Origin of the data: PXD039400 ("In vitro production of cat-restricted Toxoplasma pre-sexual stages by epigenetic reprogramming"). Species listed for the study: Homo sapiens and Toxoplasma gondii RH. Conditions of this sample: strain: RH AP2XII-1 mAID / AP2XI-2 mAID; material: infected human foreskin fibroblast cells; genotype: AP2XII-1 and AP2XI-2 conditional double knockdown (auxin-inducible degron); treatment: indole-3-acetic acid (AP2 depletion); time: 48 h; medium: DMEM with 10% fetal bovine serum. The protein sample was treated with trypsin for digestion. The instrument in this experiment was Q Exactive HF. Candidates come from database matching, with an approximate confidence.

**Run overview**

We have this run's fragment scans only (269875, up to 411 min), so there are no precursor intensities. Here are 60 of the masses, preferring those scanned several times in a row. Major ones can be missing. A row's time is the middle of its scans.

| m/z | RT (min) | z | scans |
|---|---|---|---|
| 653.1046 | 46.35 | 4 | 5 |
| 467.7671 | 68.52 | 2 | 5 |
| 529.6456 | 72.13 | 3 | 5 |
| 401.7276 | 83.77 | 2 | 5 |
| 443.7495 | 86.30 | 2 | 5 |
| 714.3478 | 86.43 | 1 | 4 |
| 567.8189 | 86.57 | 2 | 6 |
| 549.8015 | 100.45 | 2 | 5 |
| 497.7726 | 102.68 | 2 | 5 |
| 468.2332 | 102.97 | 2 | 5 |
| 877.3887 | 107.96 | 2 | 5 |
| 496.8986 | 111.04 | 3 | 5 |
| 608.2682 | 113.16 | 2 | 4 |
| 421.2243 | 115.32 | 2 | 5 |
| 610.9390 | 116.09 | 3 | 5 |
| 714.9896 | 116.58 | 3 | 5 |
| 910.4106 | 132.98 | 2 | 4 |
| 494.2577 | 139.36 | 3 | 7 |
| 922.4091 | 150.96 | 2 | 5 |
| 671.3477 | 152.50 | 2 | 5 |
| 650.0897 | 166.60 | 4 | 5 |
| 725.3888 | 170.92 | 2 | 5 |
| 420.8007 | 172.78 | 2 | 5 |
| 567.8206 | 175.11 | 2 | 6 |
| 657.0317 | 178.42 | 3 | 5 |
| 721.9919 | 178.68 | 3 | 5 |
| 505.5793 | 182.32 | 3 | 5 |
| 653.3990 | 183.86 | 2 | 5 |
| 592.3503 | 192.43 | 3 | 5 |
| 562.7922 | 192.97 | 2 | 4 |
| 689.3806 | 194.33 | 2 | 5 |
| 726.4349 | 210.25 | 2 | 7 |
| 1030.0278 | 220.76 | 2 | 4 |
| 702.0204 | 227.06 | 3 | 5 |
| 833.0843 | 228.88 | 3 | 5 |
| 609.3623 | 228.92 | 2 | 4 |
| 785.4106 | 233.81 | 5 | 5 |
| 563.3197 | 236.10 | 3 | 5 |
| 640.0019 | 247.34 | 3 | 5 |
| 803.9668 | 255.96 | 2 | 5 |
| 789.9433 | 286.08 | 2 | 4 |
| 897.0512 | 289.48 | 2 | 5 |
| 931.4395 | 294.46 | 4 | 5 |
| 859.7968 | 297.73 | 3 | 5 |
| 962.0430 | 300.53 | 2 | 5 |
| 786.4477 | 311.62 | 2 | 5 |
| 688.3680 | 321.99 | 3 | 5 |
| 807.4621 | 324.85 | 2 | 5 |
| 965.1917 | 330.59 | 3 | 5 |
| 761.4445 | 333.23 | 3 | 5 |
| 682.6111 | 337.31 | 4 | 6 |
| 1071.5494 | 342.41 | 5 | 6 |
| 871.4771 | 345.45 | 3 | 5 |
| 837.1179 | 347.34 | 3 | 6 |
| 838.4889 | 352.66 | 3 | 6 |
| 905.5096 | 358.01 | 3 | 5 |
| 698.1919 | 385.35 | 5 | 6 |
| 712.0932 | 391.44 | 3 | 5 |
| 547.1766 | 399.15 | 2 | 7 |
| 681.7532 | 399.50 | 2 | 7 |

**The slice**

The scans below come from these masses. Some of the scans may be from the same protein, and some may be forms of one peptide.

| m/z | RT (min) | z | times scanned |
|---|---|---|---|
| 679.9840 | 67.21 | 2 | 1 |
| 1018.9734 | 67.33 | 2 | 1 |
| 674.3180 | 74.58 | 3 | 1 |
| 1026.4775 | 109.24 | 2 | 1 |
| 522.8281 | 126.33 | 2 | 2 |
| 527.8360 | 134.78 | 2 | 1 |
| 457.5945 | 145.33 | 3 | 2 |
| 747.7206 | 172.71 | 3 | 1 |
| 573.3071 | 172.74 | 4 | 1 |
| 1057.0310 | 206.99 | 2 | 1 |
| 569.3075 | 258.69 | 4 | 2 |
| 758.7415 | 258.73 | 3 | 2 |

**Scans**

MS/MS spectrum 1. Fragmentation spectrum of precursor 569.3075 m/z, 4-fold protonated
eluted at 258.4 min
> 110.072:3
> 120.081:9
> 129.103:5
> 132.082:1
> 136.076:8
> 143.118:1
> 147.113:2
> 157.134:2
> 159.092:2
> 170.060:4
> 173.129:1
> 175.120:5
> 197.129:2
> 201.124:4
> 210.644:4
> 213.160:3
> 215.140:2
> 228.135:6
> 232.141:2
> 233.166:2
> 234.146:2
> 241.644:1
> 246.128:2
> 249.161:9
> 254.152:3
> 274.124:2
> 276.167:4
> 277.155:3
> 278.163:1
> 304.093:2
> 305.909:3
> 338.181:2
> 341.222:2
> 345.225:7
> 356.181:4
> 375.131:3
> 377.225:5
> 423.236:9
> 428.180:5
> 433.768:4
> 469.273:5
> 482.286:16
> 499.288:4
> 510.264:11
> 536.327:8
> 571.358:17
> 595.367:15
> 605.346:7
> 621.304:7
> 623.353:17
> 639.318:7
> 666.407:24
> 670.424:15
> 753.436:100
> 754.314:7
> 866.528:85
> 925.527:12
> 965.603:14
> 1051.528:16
Call: VSVHLSPTNDMGAVLSALHGLR (0.99)
From: 26S proteasome non-ATPase regulatory subunit 4,putative (BN1205_064440, B9PM09, Toxoplasma gondii)
Peak assignments:
- 175.12: y1
- 345.23: y3
- 482.29: y4
- 241.64: y4^2+
- 595.37: y5
- 666.41: y6
- 753.44: y7
- 377.23: y7^2+
- 866.53: y8
- 433.77: y8^2+
- 965.60: y9
- 423.24: b4
- 536.33: b5
- 623.35: b6
- 605.35: b6-18
- 173.13: internal LS-28
- 201.12: internal LS
- 213.16: internal VL
- 228.14: internal GAV
- 338.18: internal HLS
- 341.22: internal GAVL
- 428.18: internal PTND
- 110.07: imm H

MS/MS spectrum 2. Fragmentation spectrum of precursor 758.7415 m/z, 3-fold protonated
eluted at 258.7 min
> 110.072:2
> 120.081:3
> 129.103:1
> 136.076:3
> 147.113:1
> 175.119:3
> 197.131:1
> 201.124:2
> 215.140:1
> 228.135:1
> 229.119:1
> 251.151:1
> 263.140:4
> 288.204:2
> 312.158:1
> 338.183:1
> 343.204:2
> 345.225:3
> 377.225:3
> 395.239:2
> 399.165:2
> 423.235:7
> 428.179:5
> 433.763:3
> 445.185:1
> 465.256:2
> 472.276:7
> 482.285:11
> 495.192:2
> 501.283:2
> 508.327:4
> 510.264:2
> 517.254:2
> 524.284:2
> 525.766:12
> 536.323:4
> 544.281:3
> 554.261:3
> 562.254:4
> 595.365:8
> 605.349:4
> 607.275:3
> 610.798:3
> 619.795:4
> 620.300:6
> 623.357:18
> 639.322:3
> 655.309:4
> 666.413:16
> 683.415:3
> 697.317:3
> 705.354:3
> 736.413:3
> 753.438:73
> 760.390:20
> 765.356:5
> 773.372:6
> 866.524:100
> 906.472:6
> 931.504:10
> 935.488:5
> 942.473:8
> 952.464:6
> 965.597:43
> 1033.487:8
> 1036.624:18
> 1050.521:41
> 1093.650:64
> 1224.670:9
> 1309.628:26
The same neutral mass as scan 1, at another charge and at about the same time. The peaks in common include that scan's y4, y5, y6, y7, y7^2+, y8, y8^2+ and y9.
Call: VSVHLSPTNDMGAVLSALHGLR (0.99)
From: 26S proteasome non-ATPase regulatory subunit 4,putative (BN1205_064440, B9PM09, Toxoplasma gondii)
Peak assignments:
- 175.12: y1
- 288.20: y2
- 345.23: y3
- 482.29: y4
- 595.37: y5
- 666.41: y6
- 753.44: y7
- 377.23: y7^2+
- 866.52: y8
- 433.76: y8^2+
- 965.60: y9
- 1036.62: y10
- 1093.65: y11
- 1224.67: y12
- 423.24: b4
- 536.32: b5
- 623.36: b6
- 935.49: b9
- 1050.52: b10
- 525.77: b10^2+
- 619.80: b12^2+
- 1309.63: b13
- 655.31: b13^2+
- 465.26: y4-17
- 736.41: y7-17
- 605.35: b6-18
- 1033.49: b10-17
- 517.25: b10-17^2+
- 610.80: b12-18^2+
- 395.24: a4
- 508.33: a5
- 201.12: internal LS
- 228.14: internal GAV
- 251.15: internal HL
- 338.18: internal HLS
- 428.18: internal PTND
- 110.07: imm H

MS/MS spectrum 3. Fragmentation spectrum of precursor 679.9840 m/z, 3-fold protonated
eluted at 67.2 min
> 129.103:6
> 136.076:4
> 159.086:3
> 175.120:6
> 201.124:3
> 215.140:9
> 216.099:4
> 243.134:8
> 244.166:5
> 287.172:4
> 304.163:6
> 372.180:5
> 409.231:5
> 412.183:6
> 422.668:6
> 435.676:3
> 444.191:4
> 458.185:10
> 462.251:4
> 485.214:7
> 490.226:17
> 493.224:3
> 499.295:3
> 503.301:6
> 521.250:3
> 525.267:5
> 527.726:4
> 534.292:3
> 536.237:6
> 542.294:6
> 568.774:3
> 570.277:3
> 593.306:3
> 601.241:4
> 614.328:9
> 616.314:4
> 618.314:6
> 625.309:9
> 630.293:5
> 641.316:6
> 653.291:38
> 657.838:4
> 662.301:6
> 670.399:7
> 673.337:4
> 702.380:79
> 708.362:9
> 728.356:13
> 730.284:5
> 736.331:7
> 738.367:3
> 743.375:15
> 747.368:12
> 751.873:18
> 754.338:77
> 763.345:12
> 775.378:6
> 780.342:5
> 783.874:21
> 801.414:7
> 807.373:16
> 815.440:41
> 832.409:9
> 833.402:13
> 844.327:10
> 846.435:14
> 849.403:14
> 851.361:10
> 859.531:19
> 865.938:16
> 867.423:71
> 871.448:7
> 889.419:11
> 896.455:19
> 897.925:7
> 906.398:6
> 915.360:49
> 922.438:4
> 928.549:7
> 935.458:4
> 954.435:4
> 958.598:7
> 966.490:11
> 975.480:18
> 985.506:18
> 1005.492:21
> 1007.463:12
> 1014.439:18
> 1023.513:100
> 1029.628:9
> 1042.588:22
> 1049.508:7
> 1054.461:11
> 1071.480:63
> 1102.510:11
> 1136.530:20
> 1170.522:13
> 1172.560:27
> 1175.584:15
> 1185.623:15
Call: TSM[+15.9949]HQENAVGVLTYGEER picked at isotope +1 (0.98)
From: 26S proteasome non-ATPase regulatory subunit 4,putative (BN1205_064440, B9PM09, Toxoplasma gondii)
Peak assignments:
- 175.12: y1
- 304.16: y2
- 490.23: y4
- 653.29: y5
- 754.34: y6
- 867.42: y7
- 966.49: y8
- 1023.51: y9
- 601.24: b5
- 730.28: b6
- 844.33: b7
- 422.67: b7^2+
- 915.36: b8
- 458.19: b8^2+
- 1014.44: b9
- 536.24: b10^2+
- 1170.52: b11
- 736.33: y6-18
- 851.36: b8-64
- 1007.46: b10-64
- 136.08: imm Y

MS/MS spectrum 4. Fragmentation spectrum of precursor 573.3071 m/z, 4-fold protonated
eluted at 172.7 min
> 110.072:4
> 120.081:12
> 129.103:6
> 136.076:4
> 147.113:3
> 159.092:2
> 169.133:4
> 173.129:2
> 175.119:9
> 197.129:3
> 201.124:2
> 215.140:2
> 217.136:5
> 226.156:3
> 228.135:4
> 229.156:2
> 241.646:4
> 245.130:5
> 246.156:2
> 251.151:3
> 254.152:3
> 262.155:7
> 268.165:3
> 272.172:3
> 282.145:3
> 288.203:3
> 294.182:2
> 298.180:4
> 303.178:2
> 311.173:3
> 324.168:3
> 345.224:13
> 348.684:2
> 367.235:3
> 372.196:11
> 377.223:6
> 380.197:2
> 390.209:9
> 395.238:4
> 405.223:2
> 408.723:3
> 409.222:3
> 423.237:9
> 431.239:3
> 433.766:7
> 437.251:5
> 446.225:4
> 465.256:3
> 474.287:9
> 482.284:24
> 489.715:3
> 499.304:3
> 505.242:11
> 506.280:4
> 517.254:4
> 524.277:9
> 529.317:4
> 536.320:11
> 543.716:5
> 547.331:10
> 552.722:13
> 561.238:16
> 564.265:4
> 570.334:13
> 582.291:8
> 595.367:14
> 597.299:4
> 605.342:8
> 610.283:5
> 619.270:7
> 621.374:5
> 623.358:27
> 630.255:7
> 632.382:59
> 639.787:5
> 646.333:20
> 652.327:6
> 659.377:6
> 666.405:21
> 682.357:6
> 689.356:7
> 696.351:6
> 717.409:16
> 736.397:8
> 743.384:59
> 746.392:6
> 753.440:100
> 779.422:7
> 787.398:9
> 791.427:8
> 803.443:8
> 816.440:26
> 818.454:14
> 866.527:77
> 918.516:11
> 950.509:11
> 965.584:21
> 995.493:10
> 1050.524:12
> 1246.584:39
Against scan 2, this peptide measures about 16.00 Da heavier. Shared peaks include scan 2's y4, y5, y6, y7, y7^2+, y8, y8^2+ and y9.
Call: VSVHLSPTNDM[+15.9949]GAVLSALHGLR (0.99)
From: 26S proteasome non-ATPase regulatory subunit 4,putative (BN1205_064440, B9PM09, Toxoplasma gondii)
Peak assignments:
- 175.12: y1
- 288.20: y2
- 345.22: y3
- 482.28: y4
- 241.65: y4^2+
- 595.37: y5
- 666.41: y6
- 753.44: y7
- 377.22: y7^2+
- 866.53: y8
- 433.77: y8^2+
- 965.58: y9
- 547.33: y11^2+
- 524.28: y15^3+
- 423.24: b4
- 536.32: b5
- 623.36: b6
- 1050.52: b10
- 465.26: y4-17
- 474.29: y9-18^2+
- 268.17: b3-18
- 405.22: b4-18
- 605.34: b6-18
- 303.18: b6-18^2+
- 803.44: b8-18
- 517.25: b10-17^2+
- 395.24: a4
- 173.13: internal LS-28
- 201.12: internal LS
- 228.14: internal GAV
- 251.15: internal HL
- 324.17: internal SVH
- 409.22: internal SALH
- 437.25: internal SVHL
- 110.07: imm H
Likely co-fragmented peptide: LMPKPDGSFPGDWLR/3 at m/z 572.63, with y5 646.33, b6 682.36, y6 743.38, y11 1246.58

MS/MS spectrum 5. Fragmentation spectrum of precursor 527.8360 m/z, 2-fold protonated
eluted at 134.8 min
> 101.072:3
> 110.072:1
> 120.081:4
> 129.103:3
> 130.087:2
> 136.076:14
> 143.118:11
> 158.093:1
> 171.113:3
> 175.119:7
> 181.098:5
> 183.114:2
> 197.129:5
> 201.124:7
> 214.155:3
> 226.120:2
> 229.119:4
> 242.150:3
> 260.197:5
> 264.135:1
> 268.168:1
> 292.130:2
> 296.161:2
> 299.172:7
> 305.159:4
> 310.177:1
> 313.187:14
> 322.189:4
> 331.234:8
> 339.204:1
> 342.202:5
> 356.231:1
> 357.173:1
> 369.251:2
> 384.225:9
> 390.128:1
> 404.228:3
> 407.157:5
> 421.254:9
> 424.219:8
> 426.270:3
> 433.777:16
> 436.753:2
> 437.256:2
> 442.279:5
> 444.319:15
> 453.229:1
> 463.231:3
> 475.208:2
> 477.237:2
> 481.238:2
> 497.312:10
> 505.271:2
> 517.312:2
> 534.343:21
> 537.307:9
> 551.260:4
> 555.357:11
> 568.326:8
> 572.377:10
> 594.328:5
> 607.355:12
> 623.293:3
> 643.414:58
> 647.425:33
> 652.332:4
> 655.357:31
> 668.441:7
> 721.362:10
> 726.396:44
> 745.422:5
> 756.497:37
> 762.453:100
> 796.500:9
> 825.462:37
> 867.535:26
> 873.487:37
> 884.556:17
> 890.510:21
Call: GIQIAQLALK (0.99)
From: 26S proteasome non-ATPase regulatory subunit 4,putative (BN1205_064440, B9PM09, Toxoplasma gondii)
Peak assignments:
- 260.20: y2
- 331.23: y3
- 444.32: y4
- 572.38: y5
- 643.41: y6
- 756.50: y7
- 884.56: y8
- 171.11: b2
- 299.17: b3
- 129.10: y1-18
- 130.09: y1-17
- 867.54: y8-17
- 594.33: b6-17
- 143.12: a2
- 313.19: internal QIA
- 384.23: internal AQLA
- 426.27: internal IQIA
- 101.07: imm Q
Likely co-fragmented peptide: YQDILVFR/2 at m/z 527.29, with y1 175.12, b2 292.13, y2 322.19, b3 407.16, y3 421.25, y4 534.34, y5 647.43, y6 762.45, y7 890.51

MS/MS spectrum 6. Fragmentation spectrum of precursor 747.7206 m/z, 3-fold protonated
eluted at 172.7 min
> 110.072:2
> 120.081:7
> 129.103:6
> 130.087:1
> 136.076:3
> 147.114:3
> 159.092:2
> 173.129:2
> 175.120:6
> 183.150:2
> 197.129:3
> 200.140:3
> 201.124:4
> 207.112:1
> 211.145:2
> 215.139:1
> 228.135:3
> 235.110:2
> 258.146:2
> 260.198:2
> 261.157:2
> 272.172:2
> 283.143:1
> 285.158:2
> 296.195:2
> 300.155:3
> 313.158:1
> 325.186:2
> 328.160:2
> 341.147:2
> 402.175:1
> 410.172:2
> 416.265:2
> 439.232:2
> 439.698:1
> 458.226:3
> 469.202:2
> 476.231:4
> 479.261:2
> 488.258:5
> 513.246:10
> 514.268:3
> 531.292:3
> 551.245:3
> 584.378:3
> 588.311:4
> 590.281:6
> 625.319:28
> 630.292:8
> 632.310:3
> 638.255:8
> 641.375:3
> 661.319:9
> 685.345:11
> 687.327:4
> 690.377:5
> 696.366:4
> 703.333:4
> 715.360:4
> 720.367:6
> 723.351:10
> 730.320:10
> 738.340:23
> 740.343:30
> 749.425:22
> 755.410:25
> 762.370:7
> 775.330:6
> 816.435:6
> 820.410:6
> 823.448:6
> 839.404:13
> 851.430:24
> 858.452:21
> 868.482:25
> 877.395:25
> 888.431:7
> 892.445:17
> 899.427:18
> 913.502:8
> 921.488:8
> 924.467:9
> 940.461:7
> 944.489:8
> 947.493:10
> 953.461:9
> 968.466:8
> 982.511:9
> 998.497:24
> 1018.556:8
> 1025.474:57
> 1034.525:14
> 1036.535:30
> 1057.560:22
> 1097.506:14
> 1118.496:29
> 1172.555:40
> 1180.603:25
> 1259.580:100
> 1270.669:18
Call: KNNVALDLISFGEVDHNAQR picked at isotope +1 (0.98)
From: 26S proteasome non-ATPase regulatory subunit 4,putative (BN1205_064440, B9PM09, Toxoplasma gondii)
Peak assignments:
- 175.12: y1
- 488.26: y4
- 625.32: y5
- 313.16: y5^2+
- 740.34: y6
- 839.40: y7
- 968.47: y8
- 1025.47: y9
- 513.25: y9^2+
- 1172.56: y10
- 1259.58: y11
- 630.29: y11^2+
- 755.41: b7
- 868.48: b8
- 439.23: b4-17
- 285.16: internal NVA
- 300.16: internal ALD
- 328.16: internal NNV
- 110.07: imm H
- 120.08: imm F

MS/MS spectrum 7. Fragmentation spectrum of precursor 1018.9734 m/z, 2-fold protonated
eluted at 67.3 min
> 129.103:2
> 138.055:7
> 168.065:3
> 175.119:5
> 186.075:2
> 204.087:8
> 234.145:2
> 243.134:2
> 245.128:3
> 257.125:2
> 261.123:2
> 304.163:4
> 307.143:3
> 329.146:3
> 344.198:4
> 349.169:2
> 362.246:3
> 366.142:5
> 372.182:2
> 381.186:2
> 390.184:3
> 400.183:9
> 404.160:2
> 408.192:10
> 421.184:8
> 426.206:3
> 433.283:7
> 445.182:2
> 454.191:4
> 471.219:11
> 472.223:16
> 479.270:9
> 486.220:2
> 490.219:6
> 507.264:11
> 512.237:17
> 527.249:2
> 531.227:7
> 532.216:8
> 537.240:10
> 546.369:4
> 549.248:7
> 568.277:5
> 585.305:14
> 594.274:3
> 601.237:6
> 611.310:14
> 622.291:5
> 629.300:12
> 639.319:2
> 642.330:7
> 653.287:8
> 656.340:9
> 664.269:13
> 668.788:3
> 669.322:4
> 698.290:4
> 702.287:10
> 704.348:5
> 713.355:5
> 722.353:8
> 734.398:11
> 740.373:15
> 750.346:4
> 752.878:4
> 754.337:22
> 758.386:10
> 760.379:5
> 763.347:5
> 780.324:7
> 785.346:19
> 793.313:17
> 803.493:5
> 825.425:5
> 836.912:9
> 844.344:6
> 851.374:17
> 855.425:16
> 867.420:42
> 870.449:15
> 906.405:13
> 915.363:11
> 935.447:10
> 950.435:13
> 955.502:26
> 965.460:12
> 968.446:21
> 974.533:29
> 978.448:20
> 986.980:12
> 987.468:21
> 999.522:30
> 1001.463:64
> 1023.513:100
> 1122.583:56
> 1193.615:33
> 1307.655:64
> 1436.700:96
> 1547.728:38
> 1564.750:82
Call: TSM[+15.9949]HQENAVGVLTYGEER (0.99)
From: 26S proteasome non-ATPase regulatory subunit 4,putative (BN1205_064440, B9PM09, Toxoplasma gondii)
Peak assignments:
- 175.12: y1
- 304.16: y2
- 490.22: y4
- 653.29: y5
- 754.34: y6
- 867.42: y7
- 1023.51: y9
- 1122.58: y10
- 1193.62: y11
- 1307.66: y12
- 1436.70: y13
- 1564.75: y14
- 968.45: y17^2+
- 601.24: b5
- 915.36: b8
- 1547.73: b14
- 472.22: y4-18
- 537.24: b5-64
- 780.32: b7-64
- 950.44: b9-64

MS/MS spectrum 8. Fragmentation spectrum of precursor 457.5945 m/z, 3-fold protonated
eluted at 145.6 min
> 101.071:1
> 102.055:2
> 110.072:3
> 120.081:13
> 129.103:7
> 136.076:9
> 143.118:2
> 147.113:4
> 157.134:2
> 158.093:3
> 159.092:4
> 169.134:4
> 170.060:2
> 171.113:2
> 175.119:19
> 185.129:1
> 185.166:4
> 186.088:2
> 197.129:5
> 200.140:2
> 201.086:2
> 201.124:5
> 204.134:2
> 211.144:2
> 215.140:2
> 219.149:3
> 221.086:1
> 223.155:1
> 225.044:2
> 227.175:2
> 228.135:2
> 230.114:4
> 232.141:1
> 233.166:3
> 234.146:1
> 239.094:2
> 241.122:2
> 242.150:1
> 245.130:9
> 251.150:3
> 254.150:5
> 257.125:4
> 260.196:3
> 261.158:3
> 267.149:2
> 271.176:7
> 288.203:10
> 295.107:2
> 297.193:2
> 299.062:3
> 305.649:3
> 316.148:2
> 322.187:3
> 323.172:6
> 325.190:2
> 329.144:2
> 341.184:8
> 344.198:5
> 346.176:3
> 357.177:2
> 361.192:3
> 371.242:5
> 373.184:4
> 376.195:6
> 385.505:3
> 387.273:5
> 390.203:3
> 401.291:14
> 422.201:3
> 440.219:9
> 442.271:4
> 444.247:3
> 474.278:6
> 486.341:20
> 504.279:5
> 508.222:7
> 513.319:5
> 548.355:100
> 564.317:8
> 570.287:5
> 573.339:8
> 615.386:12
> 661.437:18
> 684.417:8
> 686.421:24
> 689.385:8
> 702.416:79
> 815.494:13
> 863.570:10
Call: AEAGQVLSEVVLR (0.99)
From: 26S proteasome non-ATPase regulatory subunit 4,putative (BN1205_064440, B9PM09, Toxoplasma gondii)
Peak assignments:
- 175.12: y1
- 288.20: y2
- 387.27: y3
- 486.34: y4
- 615.39: y5
- 702.42: y6
- 815.49: y7
- 201.09: b2
- 329.14: b4
- 158.09: y1-17
- 271.18: y2-17
- 257.13: internal AGQ
- 101.07: imm Q
- 102.06: imm E

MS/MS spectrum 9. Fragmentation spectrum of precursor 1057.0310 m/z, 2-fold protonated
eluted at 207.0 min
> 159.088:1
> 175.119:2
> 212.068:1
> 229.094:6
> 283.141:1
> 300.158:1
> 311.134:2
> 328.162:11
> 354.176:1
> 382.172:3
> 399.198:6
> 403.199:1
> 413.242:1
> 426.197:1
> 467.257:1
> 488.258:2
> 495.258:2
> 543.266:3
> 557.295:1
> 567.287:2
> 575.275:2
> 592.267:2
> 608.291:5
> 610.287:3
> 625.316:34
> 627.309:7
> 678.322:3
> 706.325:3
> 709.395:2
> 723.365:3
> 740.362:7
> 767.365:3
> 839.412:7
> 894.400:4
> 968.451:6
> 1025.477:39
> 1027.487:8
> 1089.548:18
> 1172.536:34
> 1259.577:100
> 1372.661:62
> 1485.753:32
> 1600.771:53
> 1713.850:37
Call: NNVALDLISFGEVDHNAQR picked at isotope +1 (0.99)
From: 26S proteasome non-ATPase regulatory subunit 4,putative (BN1205_064440, B9PM09, Toxoplasma gondii)
Peak assignments:
- 175.12: y1
- 488.26: y4
- 625.32: y5
- 839.41: y7
- 968.45: y8
- 1025.48: y9
- 1172.54: y10
- 1259.58: y11
- 1372.66: y12
- 1485.75: y13
- 1600.77: y14
- 1713.85: y15
- 229.09: b2
- 328.16: b3
- 399.20: b4
- 627.31: b6
- 608.29: y5-17
- 678.32: y12-17^2+
- 212.07: b2-17
- 311.13: b3-17
- 382.17: b4-17
- 495.26: b5-17
- 610.29: b6-17
- 723.37: b7-17
- 300.16: internal ALD
- 413.24: internal ALDL

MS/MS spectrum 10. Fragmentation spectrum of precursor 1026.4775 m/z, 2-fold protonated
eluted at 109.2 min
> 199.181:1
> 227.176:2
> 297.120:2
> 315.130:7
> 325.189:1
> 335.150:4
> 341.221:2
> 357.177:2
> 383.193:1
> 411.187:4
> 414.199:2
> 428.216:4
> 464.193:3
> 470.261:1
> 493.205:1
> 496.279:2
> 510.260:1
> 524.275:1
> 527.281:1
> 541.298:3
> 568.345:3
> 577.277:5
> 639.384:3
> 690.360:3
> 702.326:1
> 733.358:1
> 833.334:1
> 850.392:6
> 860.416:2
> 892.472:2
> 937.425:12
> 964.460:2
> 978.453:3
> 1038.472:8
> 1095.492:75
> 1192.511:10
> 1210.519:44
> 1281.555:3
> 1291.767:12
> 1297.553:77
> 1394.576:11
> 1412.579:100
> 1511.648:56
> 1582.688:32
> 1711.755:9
Call: LLNEAVDSN[+0.9840]GTSC[+57.0215]LLEC[+57.0215]R (0.99)
From: 26S proteasome non-ATPase regulatory subunit 4,putative (BN1205_064440, B9PM09, Toxoplasma gondii)
Peak assignments:
- 335.15: y2
- 464.19: y3
- 577.28: y4
- 690.36: y5
- 850.39: y6
- 937.43: y7
- 1038.47: y8
- 1095.49: y9
- 1210.52: y10
- 1297.55: y11
- 1412.58: y12
- 1511.65: y13
- 1582.69: y14
- 227.18: b2
- 341.22: b3
- 470.26: b4
- 541.30: b5
- 1192.51: y10-18
- 1394.58: y12-18
- 524.28: b5-17
- 199.18: a2
- 297.12: internal NEA-18
- 315.13: internal NEA
- 357.18: internal LNE
- 414.20: internal NEAV
- 428.22: internal LNEA

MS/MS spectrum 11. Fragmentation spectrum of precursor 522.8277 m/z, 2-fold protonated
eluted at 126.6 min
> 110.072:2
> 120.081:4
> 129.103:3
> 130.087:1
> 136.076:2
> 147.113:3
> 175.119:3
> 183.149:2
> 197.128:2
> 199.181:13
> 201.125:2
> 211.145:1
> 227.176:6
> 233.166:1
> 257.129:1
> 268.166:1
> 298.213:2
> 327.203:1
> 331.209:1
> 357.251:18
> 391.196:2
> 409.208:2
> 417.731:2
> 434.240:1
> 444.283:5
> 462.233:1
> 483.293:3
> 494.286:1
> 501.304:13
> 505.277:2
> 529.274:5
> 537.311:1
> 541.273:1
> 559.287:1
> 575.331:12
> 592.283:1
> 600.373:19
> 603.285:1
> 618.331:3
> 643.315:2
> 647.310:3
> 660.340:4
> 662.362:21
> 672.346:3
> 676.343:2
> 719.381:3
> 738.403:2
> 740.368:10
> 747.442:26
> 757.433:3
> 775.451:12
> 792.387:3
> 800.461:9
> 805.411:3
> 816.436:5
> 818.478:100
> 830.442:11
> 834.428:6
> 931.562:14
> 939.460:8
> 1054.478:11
Call: IIAFVGSPIK (0.99)
From: 26S proteasome non-ATPase regulatory subunit 4,putative (BN1205_064440, B9PM09, Toxoplasma gondii)
Peak assignments:
- 147.11: y1
- 357.25: y3
- 444.28: y4
- 501.30: y5
- 600.37: y6
- 747.44: y7
- 818.48: y8
- 931.56: y9
- 227.18: b2
- 298.21: b3
- 129.10: y1-18
- 130.09: y1-17
- 483.29: y5-18
- 800.46: y8-18
- 199.18: a2
- 183.15: internal PI-28
- 211.15: internal PI
- 391.20: internal FVGS
- 120.08: imm F

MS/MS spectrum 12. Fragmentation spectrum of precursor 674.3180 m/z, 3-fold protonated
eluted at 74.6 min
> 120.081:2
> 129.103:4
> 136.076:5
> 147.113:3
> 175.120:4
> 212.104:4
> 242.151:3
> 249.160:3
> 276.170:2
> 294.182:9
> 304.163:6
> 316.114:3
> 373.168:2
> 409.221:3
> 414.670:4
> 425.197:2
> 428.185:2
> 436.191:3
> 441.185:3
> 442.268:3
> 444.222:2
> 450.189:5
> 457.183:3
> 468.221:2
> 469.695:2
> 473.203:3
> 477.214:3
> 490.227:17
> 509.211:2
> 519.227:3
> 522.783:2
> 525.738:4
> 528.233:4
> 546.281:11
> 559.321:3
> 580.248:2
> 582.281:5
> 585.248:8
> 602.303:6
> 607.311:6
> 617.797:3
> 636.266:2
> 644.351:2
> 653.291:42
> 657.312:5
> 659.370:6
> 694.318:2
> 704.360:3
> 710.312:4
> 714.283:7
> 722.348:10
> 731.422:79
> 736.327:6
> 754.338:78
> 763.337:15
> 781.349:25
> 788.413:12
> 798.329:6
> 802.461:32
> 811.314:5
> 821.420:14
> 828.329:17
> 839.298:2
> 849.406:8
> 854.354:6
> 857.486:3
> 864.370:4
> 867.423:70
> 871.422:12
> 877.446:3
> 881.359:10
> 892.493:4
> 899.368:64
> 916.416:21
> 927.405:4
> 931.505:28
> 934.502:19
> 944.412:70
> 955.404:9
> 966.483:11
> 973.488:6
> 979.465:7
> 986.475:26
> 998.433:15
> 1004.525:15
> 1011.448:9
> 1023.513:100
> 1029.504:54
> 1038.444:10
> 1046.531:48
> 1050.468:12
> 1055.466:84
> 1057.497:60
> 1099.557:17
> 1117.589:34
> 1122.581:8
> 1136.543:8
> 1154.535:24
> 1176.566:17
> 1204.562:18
Compared with scan 7, this peptide measures about 16.00 Da lighter. The peaks in common include that scan's y1, y2, y4, y5, y6, y7, y9 and y10. Moved by the same mass: scan 7's b5 to 585.25, b8 to 899.37.
Call: TSMHQENAVGVLTYGEER (0.99)
From: 26S proteasome non-ATPase regulatory subunit 4,putative (BN1205_064440, B9PM09, Toxoplasma gondii)
Peak assignments:
- 175.12: y1
- 304.16: y2
- 490.23: y4
- 653.29: y5
- 754.34: y6
- 867.42: y7
- 966.48: y8
- 1023.51: y9
- 1122.58: y10
- 457.18: b4
- 585.25: b5
- 714.28: b6
- 828.33: b7
- 414.67: b7^2+
- 899.37: b8
- 450.19: b8^2+
- 998.43: b9
- 1055.47: b10
- 528.23: b10^2+
- 1154.54: b11
- 473.20: y4-17
- 636.27: y5-17
- 736.33: y6-18
- 849.41: y7-18
- 811.31: b7-17
- 881.36: b8-18
- 441.19: b8-18^2+
- 519.23: b10-18^2+
- 316.11: internal GEE
- 509.21: internal HQEN
- 136.08: imm Y
Likely co-fragmented peptide: ASAADEAPAFQIR/2 at m/z 673.84, with y6 731.42, y7 802.46, y8 931.51, y9 1046.53

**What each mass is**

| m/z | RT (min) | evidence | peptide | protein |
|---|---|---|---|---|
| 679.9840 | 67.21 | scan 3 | TSM[+15.9949]HQENAVGVLTYGEER picked at isotope +1 | 26S proteasome non-ATPase regulatory subunit 4,putative (B9PM09) |
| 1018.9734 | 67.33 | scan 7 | TSM[+15.9949]HQENAVGVLTYGEER | 26S proteasome non-ATPase regulatory subunit 4,putative (B9PM09) |
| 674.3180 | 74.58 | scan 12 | TSMHQENAVGVLTYGEER | 26S proteasome non-ATPase regulatory subunit 4,putative (B9PM09) |
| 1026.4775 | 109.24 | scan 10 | LLNEAVDSN[+0.9840]GTSC[+57.0215]LLEC[+57.0215]R | 26S proteasome non-ATPase regulatory subunit 4,putative (B9PM09) |
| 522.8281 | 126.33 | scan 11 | IIAFVGSPIK | 26S proteasome non-ATPase regulatory subunit 4,putative (B9PM09) |
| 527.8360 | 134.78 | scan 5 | GIQIAQLALK | 26S proteasome non-ATPase regulatory subunit 4,putative (B9PM09) |
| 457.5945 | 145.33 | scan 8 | AEAGQVLSEVVLR | 26S proteasome non-ATPase regulatory subunit 4,putative (B9PM09) |
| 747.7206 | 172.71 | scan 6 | KNNVALDLISFGEVDHNAQR picked at isotope +1 | 26S proteasome non-ATPase regulatory subunit 4,putative (B9PM09) |
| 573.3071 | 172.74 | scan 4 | VSVHLSPTNDM[+15.9949]GAVLSALHGLR | 26S proteasome non-ATPase regulatory subunit 4,putative (B9PM09) |
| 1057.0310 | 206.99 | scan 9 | NNVALDLISFGEVDHNAQR picked at isotope +1 | 26S proteasome non-ATPase regulatory subunit 4,putative (B9PM09) |
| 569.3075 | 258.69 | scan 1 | VSVHLSPTNDMGAVLSALHGLR | 26S proteasome non-ATPase regulatory subunit 4,putative (B9PM09) |
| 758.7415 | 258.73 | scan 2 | VSVHLSPTNDMGAVLSALHGLR | 26S proteasome non-ATPase regulatory subunit 4,putative (B9PM09) |

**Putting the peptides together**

- Scans 1, 2, 3, 4, 5, 6, 7, 8, 9, 10, 11 and 12: 8 peptides of 26S proteasome non-ATPase regulatory subunit 4,putative (BN1205_064440, B9PM09, Toxoplasma gondii). These scans cover residues 41-80, 90-99, 110-119, 134-153 and 156-186 of its 388 residues.